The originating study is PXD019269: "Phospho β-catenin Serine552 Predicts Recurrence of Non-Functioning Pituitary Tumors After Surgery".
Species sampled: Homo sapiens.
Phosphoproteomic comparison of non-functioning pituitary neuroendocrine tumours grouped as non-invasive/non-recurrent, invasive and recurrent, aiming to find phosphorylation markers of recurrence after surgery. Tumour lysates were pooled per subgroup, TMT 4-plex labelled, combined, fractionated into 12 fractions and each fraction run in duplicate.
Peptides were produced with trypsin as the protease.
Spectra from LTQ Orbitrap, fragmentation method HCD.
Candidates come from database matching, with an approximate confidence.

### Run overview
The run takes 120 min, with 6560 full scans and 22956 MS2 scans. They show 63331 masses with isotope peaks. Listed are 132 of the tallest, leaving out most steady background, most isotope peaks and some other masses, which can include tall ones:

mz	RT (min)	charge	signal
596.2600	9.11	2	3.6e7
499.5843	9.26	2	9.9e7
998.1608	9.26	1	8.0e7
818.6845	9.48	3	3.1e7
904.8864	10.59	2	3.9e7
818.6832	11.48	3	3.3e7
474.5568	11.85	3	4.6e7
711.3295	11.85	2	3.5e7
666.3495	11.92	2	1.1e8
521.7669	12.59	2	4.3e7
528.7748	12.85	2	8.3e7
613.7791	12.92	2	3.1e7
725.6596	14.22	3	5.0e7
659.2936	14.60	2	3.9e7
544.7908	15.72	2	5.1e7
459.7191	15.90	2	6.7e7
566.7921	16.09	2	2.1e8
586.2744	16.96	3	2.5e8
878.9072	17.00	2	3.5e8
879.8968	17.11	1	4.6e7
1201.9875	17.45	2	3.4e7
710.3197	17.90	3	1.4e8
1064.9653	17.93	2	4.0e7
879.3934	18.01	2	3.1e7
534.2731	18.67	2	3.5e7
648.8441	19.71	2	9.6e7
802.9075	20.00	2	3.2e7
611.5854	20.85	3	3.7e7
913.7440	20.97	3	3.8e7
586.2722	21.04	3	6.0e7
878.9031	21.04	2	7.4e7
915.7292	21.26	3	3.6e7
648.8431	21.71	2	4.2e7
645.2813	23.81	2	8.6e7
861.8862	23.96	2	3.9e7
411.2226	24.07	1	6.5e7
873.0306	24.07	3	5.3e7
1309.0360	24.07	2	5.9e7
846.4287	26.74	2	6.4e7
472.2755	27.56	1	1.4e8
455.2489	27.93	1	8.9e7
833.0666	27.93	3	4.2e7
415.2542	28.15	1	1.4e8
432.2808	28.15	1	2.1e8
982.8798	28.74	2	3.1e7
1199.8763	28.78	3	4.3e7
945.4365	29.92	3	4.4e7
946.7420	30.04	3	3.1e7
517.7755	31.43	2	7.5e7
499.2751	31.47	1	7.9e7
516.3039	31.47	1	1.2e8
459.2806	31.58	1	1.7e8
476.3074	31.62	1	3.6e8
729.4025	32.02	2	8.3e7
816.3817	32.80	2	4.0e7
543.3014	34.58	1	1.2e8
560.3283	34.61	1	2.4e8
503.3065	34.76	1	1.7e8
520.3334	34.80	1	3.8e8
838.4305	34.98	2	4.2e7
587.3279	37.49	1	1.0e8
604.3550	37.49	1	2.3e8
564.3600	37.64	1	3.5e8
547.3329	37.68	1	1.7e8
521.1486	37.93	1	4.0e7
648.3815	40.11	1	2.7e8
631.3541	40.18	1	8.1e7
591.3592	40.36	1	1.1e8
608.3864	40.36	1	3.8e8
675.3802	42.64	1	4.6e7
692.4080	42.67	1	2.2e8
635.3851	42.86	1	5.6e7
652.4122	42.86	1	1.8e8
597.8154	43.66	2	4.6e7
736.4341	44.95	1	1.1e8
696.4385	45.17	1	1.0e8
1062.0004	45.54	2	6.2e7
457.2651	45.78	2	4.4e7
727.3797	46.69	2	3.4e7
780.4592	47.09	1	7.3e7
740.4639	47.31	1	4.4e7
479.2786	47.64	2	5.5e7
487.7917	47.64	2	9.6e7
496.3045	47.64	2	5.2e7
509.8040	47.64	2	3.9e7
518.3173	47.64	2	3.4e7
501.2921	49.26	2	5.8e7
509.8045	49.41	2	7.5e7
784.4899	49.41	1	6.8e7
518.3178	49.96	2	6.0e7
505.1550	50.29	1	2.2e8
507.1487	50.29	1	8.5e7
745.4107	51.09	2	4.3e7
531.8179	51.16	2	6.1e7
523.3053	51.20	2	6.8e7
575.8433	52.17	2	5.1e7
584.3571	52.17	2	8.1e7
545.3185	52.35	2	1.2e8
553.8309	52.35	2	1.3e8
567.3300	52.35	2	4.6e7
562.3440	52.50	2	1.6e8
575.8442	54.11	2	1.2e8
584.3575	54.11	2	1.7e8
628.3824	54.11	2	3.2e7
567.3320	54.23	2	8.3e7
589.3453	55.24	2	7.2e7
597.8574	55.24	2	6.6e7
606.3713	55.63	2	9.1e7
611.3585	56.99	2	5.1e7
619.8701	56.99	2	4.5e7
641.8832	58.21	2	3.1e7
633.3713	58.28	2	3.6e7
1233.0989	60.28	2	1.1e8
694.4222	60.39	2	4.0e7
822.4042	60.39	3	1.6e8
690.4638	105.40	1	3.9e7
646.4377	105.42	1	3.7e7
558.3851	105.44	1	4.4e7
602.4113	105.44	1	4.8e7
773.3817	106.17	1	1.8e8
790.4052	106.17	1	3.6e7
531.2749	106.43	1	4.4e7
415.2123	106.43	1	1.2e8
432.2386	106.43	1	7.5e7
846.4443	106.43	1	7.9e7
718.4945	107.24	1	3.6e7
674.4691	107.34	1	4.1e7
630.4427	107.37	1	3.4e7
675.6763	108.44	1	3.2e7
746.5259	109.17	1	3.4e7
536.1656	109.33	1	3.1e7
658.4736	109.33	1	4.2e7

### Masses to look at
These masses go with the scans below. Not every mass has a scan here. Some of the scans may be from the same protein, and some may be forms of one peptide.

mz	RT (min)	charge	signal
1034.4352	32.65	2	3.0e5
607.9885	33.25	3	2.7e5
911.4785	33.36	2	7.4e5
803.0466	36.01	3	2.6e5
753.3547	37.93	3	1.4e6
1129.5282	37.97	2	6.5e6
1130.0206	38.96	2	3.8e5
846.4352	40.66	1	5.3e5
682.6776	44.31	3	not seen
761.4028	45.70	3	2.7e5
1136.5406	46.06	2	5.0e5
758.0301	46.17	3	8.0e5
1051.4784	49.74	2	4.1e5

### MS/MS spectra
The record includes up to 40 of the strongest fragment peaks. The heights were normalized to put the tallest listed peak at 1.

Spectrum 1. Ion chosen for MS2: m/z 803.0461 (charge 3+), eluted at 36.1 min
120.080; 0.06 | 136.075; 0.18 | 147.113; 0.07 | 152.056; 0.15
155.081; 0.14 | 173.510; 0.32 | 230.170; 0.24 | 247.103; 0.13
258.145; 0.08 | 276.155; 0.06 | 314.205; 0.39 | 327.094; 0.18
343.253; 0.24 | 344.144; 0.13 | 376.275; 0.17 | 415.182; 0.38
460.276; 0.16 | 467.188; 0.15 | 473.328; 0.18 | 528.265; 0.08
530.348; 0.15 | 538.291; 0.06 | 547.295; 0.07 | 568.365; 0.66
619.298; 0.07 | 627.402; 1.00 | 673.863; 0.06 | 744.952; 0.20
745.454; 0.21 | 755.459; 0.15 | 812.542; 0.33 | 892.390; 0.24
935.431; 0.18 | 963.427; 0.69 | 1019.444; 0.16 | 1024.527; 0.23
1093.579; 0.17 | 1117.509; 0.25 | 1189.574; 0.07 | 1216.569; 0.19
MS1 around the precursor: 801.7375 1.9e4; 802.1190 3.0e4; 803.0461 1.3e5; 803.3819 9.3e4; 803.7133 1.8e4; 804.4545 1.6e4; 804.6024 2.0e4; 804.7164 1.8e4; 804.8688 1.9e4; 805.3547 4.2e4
Best candidate: [TMT6plex]-MEEESGAPGVPS[Phospho]GN[Deamidated]GAPGPK[TMT6plex]
Probability: 90%
Source protein: Heterogeneous nuclear ribonucleoprotein M (HNRNPM, P52272)
Fragment matches:
int(PG) 155.081
tag ion 230.170
y4++ 314.205
y1 376.275
y2 473.328
y3 530.348
y10-H3PO4++ 547.295
b3 619.298
y4 627.402
y13-H3PO4++ 673.863
y6 755.459
b6 892.390
a7 935.431
b7 963.427
y10-H3PO4 1093.579
b9 1117.509
b10 1216.569

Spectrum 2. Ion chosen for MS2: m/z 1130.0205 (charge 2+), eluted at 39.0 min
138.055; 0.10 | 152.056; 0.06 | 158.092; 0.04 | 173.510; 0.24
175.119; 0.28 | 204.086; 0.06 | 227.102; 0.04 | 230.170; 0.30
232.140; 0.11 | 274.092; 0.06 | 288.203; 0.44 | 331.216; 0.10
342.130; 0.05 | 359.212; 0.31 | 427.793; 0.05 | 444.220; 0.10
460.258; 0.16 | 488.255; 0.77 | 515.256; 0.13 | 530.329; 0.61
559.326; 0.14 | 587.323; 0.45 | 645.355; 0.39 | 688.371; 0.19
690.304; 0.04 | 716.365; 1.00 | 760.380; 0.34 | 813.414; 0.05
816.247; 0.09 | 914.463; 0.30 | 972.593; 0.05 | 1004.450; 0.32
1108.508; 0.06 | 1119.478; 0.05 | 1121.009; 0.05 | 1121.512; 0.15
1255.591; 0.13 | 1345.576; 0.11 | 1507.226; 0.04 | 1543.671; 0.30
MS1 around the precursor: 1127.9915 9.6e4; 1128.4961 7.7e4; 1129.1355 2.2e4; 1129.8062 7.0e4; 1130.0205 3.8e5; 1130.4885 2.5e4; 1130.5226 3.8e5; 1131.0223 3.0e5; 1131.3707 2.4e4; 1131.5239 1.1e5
Best candidate: [TMT6plex]-EQ[Deamidated]VEPTPEDEDDDIELR
Probability: 99%
Source protein: Isoform 2 of Retrotransposon-derived protein PEG10 (PEG10, Q86TG7-2) (or a close relative)
Fragment matches:
y1-NH3 158.092
y1 175.119
int(EP) 227.102
tag ion 230.170
y2 288.203
a1 331.216
int(PED) 342.130
b1 359.212
a2 460.258
b2 488.255
y4 530.329
a3 559.326
b3 587.323
y5 645.355
a4 688.371
b4 716.365
y6 760.380
b5 813.414
b6 914.463
y8 1004.450
y9 1119.478
prec-H2O++ 1121.009
prec-NH3++ 1121.512
b9 1255.591
y11 1345.576
y13 1543.671

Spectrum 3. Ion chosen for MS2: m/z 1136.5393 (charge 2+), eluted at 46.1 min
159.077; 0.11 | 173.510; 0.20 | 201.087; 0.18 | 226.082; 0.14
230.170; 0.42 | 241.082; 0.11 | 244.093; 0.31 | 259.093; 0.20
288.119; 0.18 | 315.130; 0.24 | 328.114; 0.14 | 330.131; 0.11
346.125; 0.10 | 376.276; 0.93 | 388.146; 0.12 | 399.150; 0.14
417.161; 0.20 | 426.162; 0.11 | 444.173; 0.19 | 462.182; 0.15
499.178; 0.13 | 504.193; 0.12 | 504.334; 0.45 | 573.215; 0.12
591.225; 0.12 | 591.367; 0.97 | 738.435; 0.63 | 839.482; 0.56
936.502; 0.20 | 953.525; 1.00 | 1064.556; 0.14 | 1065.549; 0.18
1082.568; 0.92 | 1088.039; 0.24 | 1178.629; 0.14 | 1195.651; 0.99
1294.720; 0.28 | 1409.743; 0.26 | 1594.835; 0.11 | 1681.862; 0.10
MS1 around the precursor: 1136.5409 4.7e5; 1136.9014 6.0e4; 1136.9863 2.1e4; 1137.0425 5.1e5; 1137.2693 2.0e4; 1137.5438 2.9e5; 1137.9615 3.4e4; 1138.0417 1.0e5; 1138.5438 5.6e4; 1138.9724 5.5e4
Best candidate: SSSAEESGQDVLENTFSQK[TMT6plex]
Probability: 99%
Source protein: Golgin subfamily B member 1 (GOLGB1, Q14789)
Fragment matches:
int(SA) 159.077
int(AE) 201.087
tag ion 230.170
int(EE-H2O) 241.082
b3-H2O 244.093
int(EE) 259.093
int(SAE) 288.119
b4-H2O 315.130
int(EES-H2O) 328.114
int(AEE) 330.131
int(EES) 346.125
y1 376.276
int(SGQD) 388.146
int(SAEE) 417.161
b5-H2O 444.173
b5 462.182
y2 504.334
b6-H2O 573.215
b6 591.225
y3 591.367
y4 738.435
y5 839.482
y6-NH3 936.502
y6 953.525
y7-H2O 1064.556
y7-NH3 1065.549
y7 1082.568
y8-NH3 1178.629
y8 1195.651
y9 1294.720
y10 1409.743
y12 1594.835
y13 1681.862

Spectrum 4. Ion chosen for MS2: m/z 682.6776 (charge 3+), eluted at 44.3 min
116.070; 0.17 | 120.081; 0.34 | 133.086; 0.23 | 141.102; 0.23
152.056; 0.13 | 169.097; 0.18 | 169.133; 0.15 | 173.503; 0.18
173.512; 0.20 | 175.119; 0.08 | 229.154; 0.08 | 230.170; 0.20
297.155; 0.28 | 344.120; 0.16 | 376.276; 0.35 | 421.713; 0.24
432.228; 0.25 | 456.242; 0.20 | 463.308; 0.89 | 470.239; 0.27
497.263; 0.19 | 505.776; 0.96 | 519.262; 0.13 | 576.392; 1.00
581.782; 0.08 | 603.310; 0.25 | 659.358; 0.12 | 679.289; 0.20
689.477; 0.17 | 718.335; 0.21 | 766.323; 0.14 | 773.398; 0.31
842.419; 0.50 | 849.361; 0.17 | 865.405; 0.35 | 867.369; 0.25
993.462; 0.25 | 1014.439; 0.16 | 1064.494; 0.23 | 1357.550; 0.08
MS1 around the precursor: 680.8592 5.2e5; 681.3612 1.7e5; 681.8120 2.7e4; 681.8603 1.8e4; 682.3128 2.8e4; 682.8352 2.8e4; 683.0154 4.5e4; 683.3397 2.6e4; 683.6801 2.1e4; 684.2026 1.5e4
Best candidate: [TMT6plex]-SN[Deamidated]SC[Carbamidomethyl]STFNNDILSK[TMT6plex]
Probability: 98%
Source protein: Nuclear receptor coactivator 7 (NCOA7, Q8NI08)
Fragment matches:
immonium F 120.081
tag ion 230.170
int(NND) 344.120
y1 376.276
b2 432.228
int(NDIL) 456.242
y2 463.308
b3 519.262
y3 576.392
b4 679.289
y4 689.477
b5 766.323
b6-H2O 849.361
y13++ 865.405
b6 867.369
b7 1014.439
b10 1357.550

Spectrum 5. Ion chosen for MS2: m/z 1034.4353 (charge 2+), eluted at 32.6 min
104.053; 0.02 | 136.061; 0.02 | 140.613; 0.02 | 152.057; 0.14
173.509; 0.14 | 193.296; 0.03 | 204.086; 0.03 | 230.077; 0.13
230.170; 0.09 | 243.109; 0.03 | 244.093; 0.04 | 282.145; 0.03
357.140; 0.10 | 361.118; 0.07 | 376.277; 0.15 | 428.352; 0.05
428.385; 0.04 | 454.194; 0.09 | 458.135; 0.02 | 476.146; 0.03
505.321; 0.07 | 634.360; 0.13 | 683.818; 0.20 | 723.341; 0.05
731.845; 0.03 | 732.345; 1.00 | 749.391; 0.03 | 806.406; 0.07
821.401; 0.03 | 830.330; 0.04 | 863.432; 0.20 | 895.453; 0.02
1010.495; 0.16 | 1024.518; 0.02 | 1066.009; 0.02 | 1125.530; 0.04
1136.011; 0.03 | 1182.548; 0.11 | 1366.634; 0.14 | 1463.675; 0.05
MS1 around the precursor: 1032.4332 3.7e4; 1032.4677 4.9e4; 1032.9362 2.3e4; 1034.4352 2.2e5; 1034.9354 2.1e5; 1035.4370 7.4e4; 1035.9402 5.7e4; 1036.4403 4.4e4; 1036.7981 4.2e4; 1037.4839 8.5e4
Best candidate: NDMDEPPSGDFGGDEEK[TMT6plex]
Probability: 99%
Source protein: Chromodomain-helicase-DNA-binding protein 4 (CHD4, Q14839)
Fragment matches:
immonium M 104.053
b2 230.077
tag ion 230.170
int(PPS) 282.145
int(PSGD) 357.140
b3 361.118
y1 376.277
int(PPSGD) 454.194
b4-H2O 458.135
b4 476.146
y2 505.321
y3 634.360
y11++ 683.818
y12-H2O++ 723.341
y12++ 732.345
y4 749.391
y5 806.406
y6 863.432
y7 1010.495
y8 1125.530
y9 1182.548
y11 1366.634
y12 1463.675

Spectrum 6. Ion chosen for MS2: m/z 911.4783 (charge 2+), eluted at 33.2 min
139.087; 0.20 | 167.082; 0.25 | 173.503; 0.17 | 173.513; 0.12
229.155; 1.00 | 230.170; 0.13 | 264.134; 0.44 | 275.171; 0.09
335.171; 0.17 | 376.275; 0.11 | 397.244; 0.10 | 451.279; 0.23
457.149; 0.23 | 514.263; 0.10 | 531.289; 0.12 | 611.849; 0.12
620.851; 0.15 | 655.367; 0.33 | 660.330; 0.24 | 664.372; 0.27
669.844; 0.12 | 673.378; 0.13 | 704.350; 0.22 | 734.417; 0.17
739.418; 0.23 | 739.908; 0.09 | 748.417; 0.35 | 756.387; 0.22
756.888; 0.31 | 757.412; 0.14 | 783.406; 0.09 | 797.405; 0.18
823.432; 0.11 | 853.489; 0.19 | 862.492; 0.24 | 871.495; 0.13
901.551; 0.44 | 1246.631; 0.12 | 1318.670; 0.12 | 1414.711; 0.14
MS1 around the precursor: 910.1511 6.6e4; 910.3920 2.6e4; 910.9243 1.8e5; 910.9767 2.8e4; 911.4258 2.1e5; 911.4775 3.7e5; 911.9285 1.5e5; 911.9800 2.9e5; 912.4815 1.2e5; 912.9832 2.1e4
Best candidate: [TMT6plex]-ASK[TMT6plex]SS[Phospho]PAGNSPAPL
Probability: 70%
Not ruled out: [TMT6plex]-ASK[TMT6plex]S[Phospho]SPAGNSPAPL (prob. 15%)
Same sequence; the site is what is uncertain.
Source protein: Isoform 2 of Retrotransposon-derived protein PEG10 (PEG10, Q86TG7-2) (or a close relative)
Fragment matches for the leading candidate:
y2 229.155
tag ion 230.170
y4 397.244
b9-H3PO4++ 620.851
b10-H3PO4++ 664.372
b9++ 669.844
b10-H2O++ 704.350
b12-H3PO4++ 748.417
b12++ 797.405
y9 823.432
prec-H3PO4++ 862.492
b5-H3PO4 901.551

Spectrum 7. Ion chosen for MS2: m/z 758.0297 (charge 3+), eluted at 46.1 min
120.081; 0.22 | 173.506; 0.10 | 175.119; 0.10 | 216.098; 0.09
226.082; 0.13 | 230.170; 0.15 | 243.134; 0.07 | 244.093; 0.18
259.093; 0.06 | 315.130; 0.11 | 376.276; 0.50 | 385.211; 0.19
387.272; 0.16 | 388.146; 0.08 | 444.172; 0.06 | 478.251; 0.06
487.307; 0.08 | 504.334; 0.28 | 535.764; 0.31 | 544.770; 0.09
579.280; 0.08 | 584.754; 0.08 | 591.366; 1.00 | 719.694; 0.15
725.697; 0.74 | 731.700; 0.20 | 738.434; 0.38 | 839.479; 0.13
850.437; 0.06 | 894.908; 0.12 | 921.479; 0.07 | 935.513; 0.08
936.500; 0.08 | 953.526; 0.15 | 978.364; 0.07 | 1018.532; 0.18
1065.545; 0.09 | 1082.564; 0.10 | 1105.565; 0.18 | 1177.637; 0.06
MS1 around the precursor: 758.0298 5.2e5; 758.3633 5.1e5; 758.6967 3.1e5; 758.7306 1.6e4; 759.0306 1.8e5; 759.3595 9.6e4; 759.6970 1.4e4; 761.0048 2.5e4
Same neutral mass as scan 3, at another charge and at about the same time. The peaks in common include scan 3's y1, y2, y3, y4, y5, y6 and y7.
Best candidate: SSSAEESGQDVLENTFSQK[TMT6plex]
Probability: 90%
Source protein: Golgin subfamily B member 1 (GOLGB1, Q14789)
Fragment matches:
immonium F 120.081
int(NT) 216.098
tag ion 230.170
int(LE) 243.134
b3-H2O 244.093
int(EE) 259.093
b4-H2O 315.130
y1 376.276
int(SGQD) 388.146
b5-H2O 444.172
y2-NH3 487.307
y2 504.334
y3 591.366
y4 738.434
y5 839.479
y6-H2O 935.513
y6-NH3 936.500
y6 953.526
b10 978.364
y7-NH3 1065.545
y7 1082.564
y8-H2O 1177.637

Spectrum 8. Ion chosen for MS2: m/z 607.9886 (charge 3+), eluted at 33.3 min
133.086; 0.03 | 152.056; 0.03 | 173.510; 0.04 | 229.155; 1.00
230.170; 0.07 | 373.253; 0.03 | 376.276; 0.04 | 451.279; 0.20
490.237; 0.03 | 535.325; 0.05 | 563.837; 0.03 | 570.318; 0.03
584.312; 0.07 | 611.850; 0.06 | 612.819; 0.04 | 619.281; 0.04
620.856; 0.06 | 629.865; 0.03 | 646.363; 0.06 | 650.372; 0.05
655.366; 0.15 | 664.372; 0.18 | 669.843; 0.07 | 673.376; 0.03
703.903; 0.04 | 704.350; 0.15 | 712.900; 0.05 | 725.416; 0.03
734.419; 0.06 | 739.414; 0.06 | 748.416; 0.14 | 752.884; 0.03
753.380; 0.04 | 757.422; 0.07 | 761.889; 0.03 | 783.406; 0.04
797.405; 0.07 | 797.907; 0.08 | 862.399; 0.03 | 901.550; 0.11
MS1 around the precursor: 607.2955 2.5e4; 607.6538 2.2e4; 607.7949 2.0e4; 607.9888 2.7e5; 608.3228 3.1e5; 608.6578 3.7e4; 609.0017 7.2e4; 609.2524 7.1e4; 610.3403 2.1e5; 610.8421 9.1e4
Best candidate: [TMT6plex]-ASK[TMT6plex]SS[Phospho]PAGNSPAPL
Probability: 80%
Not ruled out: [TMT6plex]-ASK[TMT6plex]S[Phospho]SPAGNSPAPL (prob. 15%)
Same sequence; the site is what is uncertain.
Source protein: Isoform 2 of Retrotransposon-derived protein PEG10 (PEG10, Q86TG7-2) (or a close relative)
Fragment matches for the leading candidate:
y2 229.155
tag ion 230.170
b3++ 373.253
b5-H3PO4++ 451.279
b7-H3PO4++ 535.325
b8-H3PO4++ 563.837
b7++ 584.312
b8++ 612.819
b9-H3PO4++ 620.856
b10-H3PO4++ 664.372
b9++ 669.843
b10-H2O++ 704.350
b11-H3PO4++ 712.900
b12-H3PO4++ 748.416
b11-H2O++ 752.884
b11-NH3++ 753.380
b11++ 761.889
b12++ 797.405
b12++ isotope 797.907
b5-H3PO4 901.550

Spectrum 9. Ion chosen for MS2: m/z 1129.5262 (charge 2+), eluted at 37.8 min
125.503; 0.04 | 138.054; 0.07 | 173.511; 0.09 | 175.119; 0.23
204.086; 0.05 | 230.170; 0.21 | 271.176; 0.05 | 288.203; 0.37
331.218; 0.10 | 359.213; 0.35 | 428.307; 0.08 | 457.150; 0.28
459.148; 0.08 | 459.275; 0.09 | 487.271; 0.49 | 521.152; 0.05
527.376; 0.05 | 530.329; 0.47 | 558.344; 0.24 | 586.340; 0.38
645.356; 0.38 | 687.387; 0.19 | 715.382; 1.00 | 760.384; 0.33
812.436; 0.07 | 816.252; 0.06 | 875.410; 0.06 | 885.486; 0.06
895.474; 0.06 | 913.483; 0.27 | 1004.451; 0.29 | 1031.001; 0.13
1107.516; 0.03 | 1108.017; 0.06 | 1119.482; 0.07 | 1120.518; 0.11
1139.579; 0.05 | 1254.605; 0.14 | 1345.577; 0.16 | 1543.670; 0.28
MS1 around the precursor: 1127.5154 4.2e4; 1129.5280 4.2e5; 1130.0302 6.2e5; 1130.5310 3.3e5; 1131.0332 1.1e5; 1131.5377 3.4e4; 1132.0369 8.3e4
Relative to scan 2, the neutral mass is about 0.99 Da lighter. Recurring here: scan 2's y2, y4, y5, y6, y8, y9, y11 and y13. Moved by the same mass: scan 2's b2 to 487.271, b3 to 586.340, b4 to 715.382, b5 to 812.436, b6 to 913.483.
Best candidate: [TMT6plex]-EQVEPTPEDEDDDIELR
Probability: 99%
Source protein: Isoform 2 of Retrotransposon-derived protein PEG10 (PEG10, Q86TG7-2) (or a close relative)
Fragment matches:
y1 175.119
tag ion 230.170
y2-NH3 271.176
y2 288.203
a1 331.218
b1 359.213
a2 459.275
b2 487.271
y4 530.329
a3 558.344
b3 586.340
y5 645.356
a4 687.387
b4 715.382
y6 760.384
b5 812.436
y7 875.410
a6 885.486
b6-H2O 895.474
b6 913.483
y8 1004.451
y9 1119.482
prec-H2O++ 1120.518
b8 1139.579
b9 1254.605
y11 1345.577
y13 1543.670

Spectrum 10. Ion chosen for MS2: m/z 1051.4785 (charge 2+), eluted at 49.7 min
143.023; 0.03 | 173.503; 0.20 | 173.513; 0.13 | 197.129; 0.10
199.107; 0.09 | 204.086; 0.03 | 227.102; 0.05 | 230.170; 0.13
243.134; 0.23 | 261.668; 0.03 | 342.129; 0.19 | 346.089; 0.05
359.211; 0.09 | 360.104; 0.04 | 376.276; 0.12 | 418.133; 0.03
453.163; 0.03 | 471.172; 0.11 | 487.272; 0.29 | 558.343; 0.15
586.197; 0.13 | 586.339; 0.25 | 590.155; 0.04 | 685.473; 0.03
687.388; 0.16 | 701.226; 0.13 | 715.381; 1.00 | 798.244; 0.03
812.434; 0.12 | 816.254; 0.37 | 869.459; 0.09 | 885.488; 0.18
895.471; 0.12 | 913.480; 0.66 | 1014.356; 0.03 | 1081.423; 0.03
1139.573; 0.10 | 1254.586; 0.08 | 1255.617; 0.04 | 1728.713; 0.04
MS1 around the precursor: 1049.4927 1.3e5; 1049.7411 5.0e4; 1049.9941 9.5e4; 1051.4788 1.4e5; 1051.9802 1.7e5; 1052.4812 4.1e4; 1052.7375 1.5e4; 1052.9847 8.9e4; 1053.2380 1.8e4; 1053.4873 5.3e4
Against scan 9, the neutral mass is about 156.10 Da lighter. Shared peaks include scan 9's b1, b2, b3, b4, b5, b6 and b8.
Best candidate: [TMT6plex]-EQVEPTPEDEDDDIEL
Probability: 99%
Source protein: Isoform 2 of Retrotransposon-derived protein PEG10 (PEG10, Q86TG7-2) (or a close relative)
Fragment matches:
int(PT) 199.107
int(EP) 227.102
tag ion 230.170
y2-H2O 243.134
int(PED) 342.129
int(DDD) 346.089
b1 359.211
int(DED) 360.104
int(PEDE) 471.172
b2 487.272
a3 558.343
int(PEDED) 586.197
b3 586.339
a4 687.388
int(PEDEDD) 701.226
b4 715.381
b5 812.434
a6 885.488
b6-H2O 895.471
b6 913.480
b8 1139.573
b13 1728.713

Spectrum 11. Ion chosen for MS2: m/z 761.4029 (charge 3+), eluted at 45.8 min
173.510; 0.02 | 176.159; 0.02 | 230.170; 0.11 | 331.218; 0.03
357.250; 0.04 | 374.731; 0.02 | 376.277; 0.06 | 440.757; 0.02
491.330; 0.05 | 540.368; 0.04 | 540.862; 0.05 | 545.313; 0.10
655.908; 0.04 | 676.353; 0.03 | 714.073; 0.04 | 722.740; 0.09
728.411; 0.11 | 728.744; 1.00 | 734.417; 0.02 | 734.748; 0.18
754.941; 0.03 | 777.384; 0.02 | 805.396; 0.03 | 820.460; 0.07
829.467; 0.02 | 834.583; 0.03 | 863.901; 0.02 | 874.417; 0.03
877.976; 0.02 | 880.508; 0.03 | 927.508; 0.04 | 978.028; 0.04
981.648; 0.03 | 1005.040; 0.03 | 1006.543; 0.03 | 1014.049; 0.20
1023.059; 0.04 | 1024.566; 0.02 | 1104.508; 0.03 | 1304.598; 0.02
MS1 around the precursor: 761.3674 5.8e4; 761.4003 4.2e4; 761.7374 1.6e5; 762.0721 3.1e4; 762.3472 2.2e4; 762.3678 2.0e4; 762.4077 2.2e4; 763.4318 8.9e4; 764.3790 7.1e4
Best candidate: [TMT6plex]-TVDMES[Phospho]TEVFTK[TMT6plex]K[TMT6plex]
Probability: 98%
Source protein: Alpha-S2-casein (CSN1S2, P02663, Bos taurus), a common contaminant
Fragment matches:
tag ion 230.170
b1 331.218
y1 376.277
y4++ 491.330
y5++ 540.862
b3 545.313
y7++ 655.908
b4 676.353
prec-H3PO4+++ 728.744
y9-H3PO4++ 754.941
b5 805.396
y10-H3PO4++ 820.460
y3 834.583
b6-H3PO4 874.417
y11-H3PO4++ 877.976
y12-H3PO4++ 927.508
y4 981.648
b8-H3PO4 1104.508

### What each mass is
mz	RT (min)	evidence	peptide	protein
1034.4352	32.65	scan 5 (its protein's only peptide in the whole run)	NDMDEPPSGDFGGDEEK[TMT6plex]	CHD4 (rests on one peptide)
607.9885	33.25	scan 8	[TMT6plex]-ASK[TMT6plex]SS[Phospho]PAGNSPAPL (site uncertain)	PEG10 (or a close relative)
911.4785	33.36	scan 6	[TMT6plex]-ASK[TMT6plex]SS[Phospho]PAGNSPAPL (site uncertain)	PEG10 (or a close relative)
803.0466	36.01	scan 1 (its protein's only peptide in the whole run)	[TMT6plex]-MEEESGAPGVPS[Phospho]GN[Deamidated]GAPGPK[TMT6plex]	HNRNPM (rests on one peptide)
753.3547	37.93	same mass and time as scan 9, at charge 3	[TMT6plex]-EQVEPTPEDEDDDIELR	PEG10 (or a close relative)
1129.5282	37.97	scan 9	[TMT6plex]-EQVEPTPEDEDDDIELR	PEG10 (or a close relative)
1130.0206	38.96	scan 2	[TMT6plex]-EQ[Deamidated]VEPTPEDEDDDIELR	PEG10 (or a close relative)
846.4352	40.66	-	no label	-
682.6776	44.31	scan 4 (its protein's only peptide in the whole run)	[TMT6plex]-SN[Deamidated]SC[Carbamidomethyl]STFNNDILSK[TMT6plex]	NCOA7 (rests on one peptide)
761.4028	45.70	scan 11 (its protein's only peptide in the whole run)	[TMT6plex]-TVDMES[Phospho]TEVFTK[TMT6plex]K[TMT6plex]	CSN1S2 of Bos taurus, a contaminant (rests on one peptide)
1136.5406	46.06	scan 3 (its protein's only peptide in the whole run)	SSSAEESGQDVLENTFSQK[TMT6plex]	GOLGB1 (rests on one peptide)
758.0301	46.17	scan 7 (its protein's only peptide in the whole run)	SSSAEESGQDVLENTFSQK[TMT6plex]	GOLGB1 (rests on one peptide)
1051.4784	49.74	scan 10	[TMT6plex]-EQVEPTPEDEDDDIEL	PEG10 (or a close relative)

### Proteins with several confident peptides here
- Scans 2, 6, 8, 9 and 10: 3 peptides of Isoform 2 of Retrotransposon-derived protein PEG10 (PEG10, Q86TG7-2). These scans cover residues 46-62 and 312-325 of its 325 residues. Each could also come from a close relative.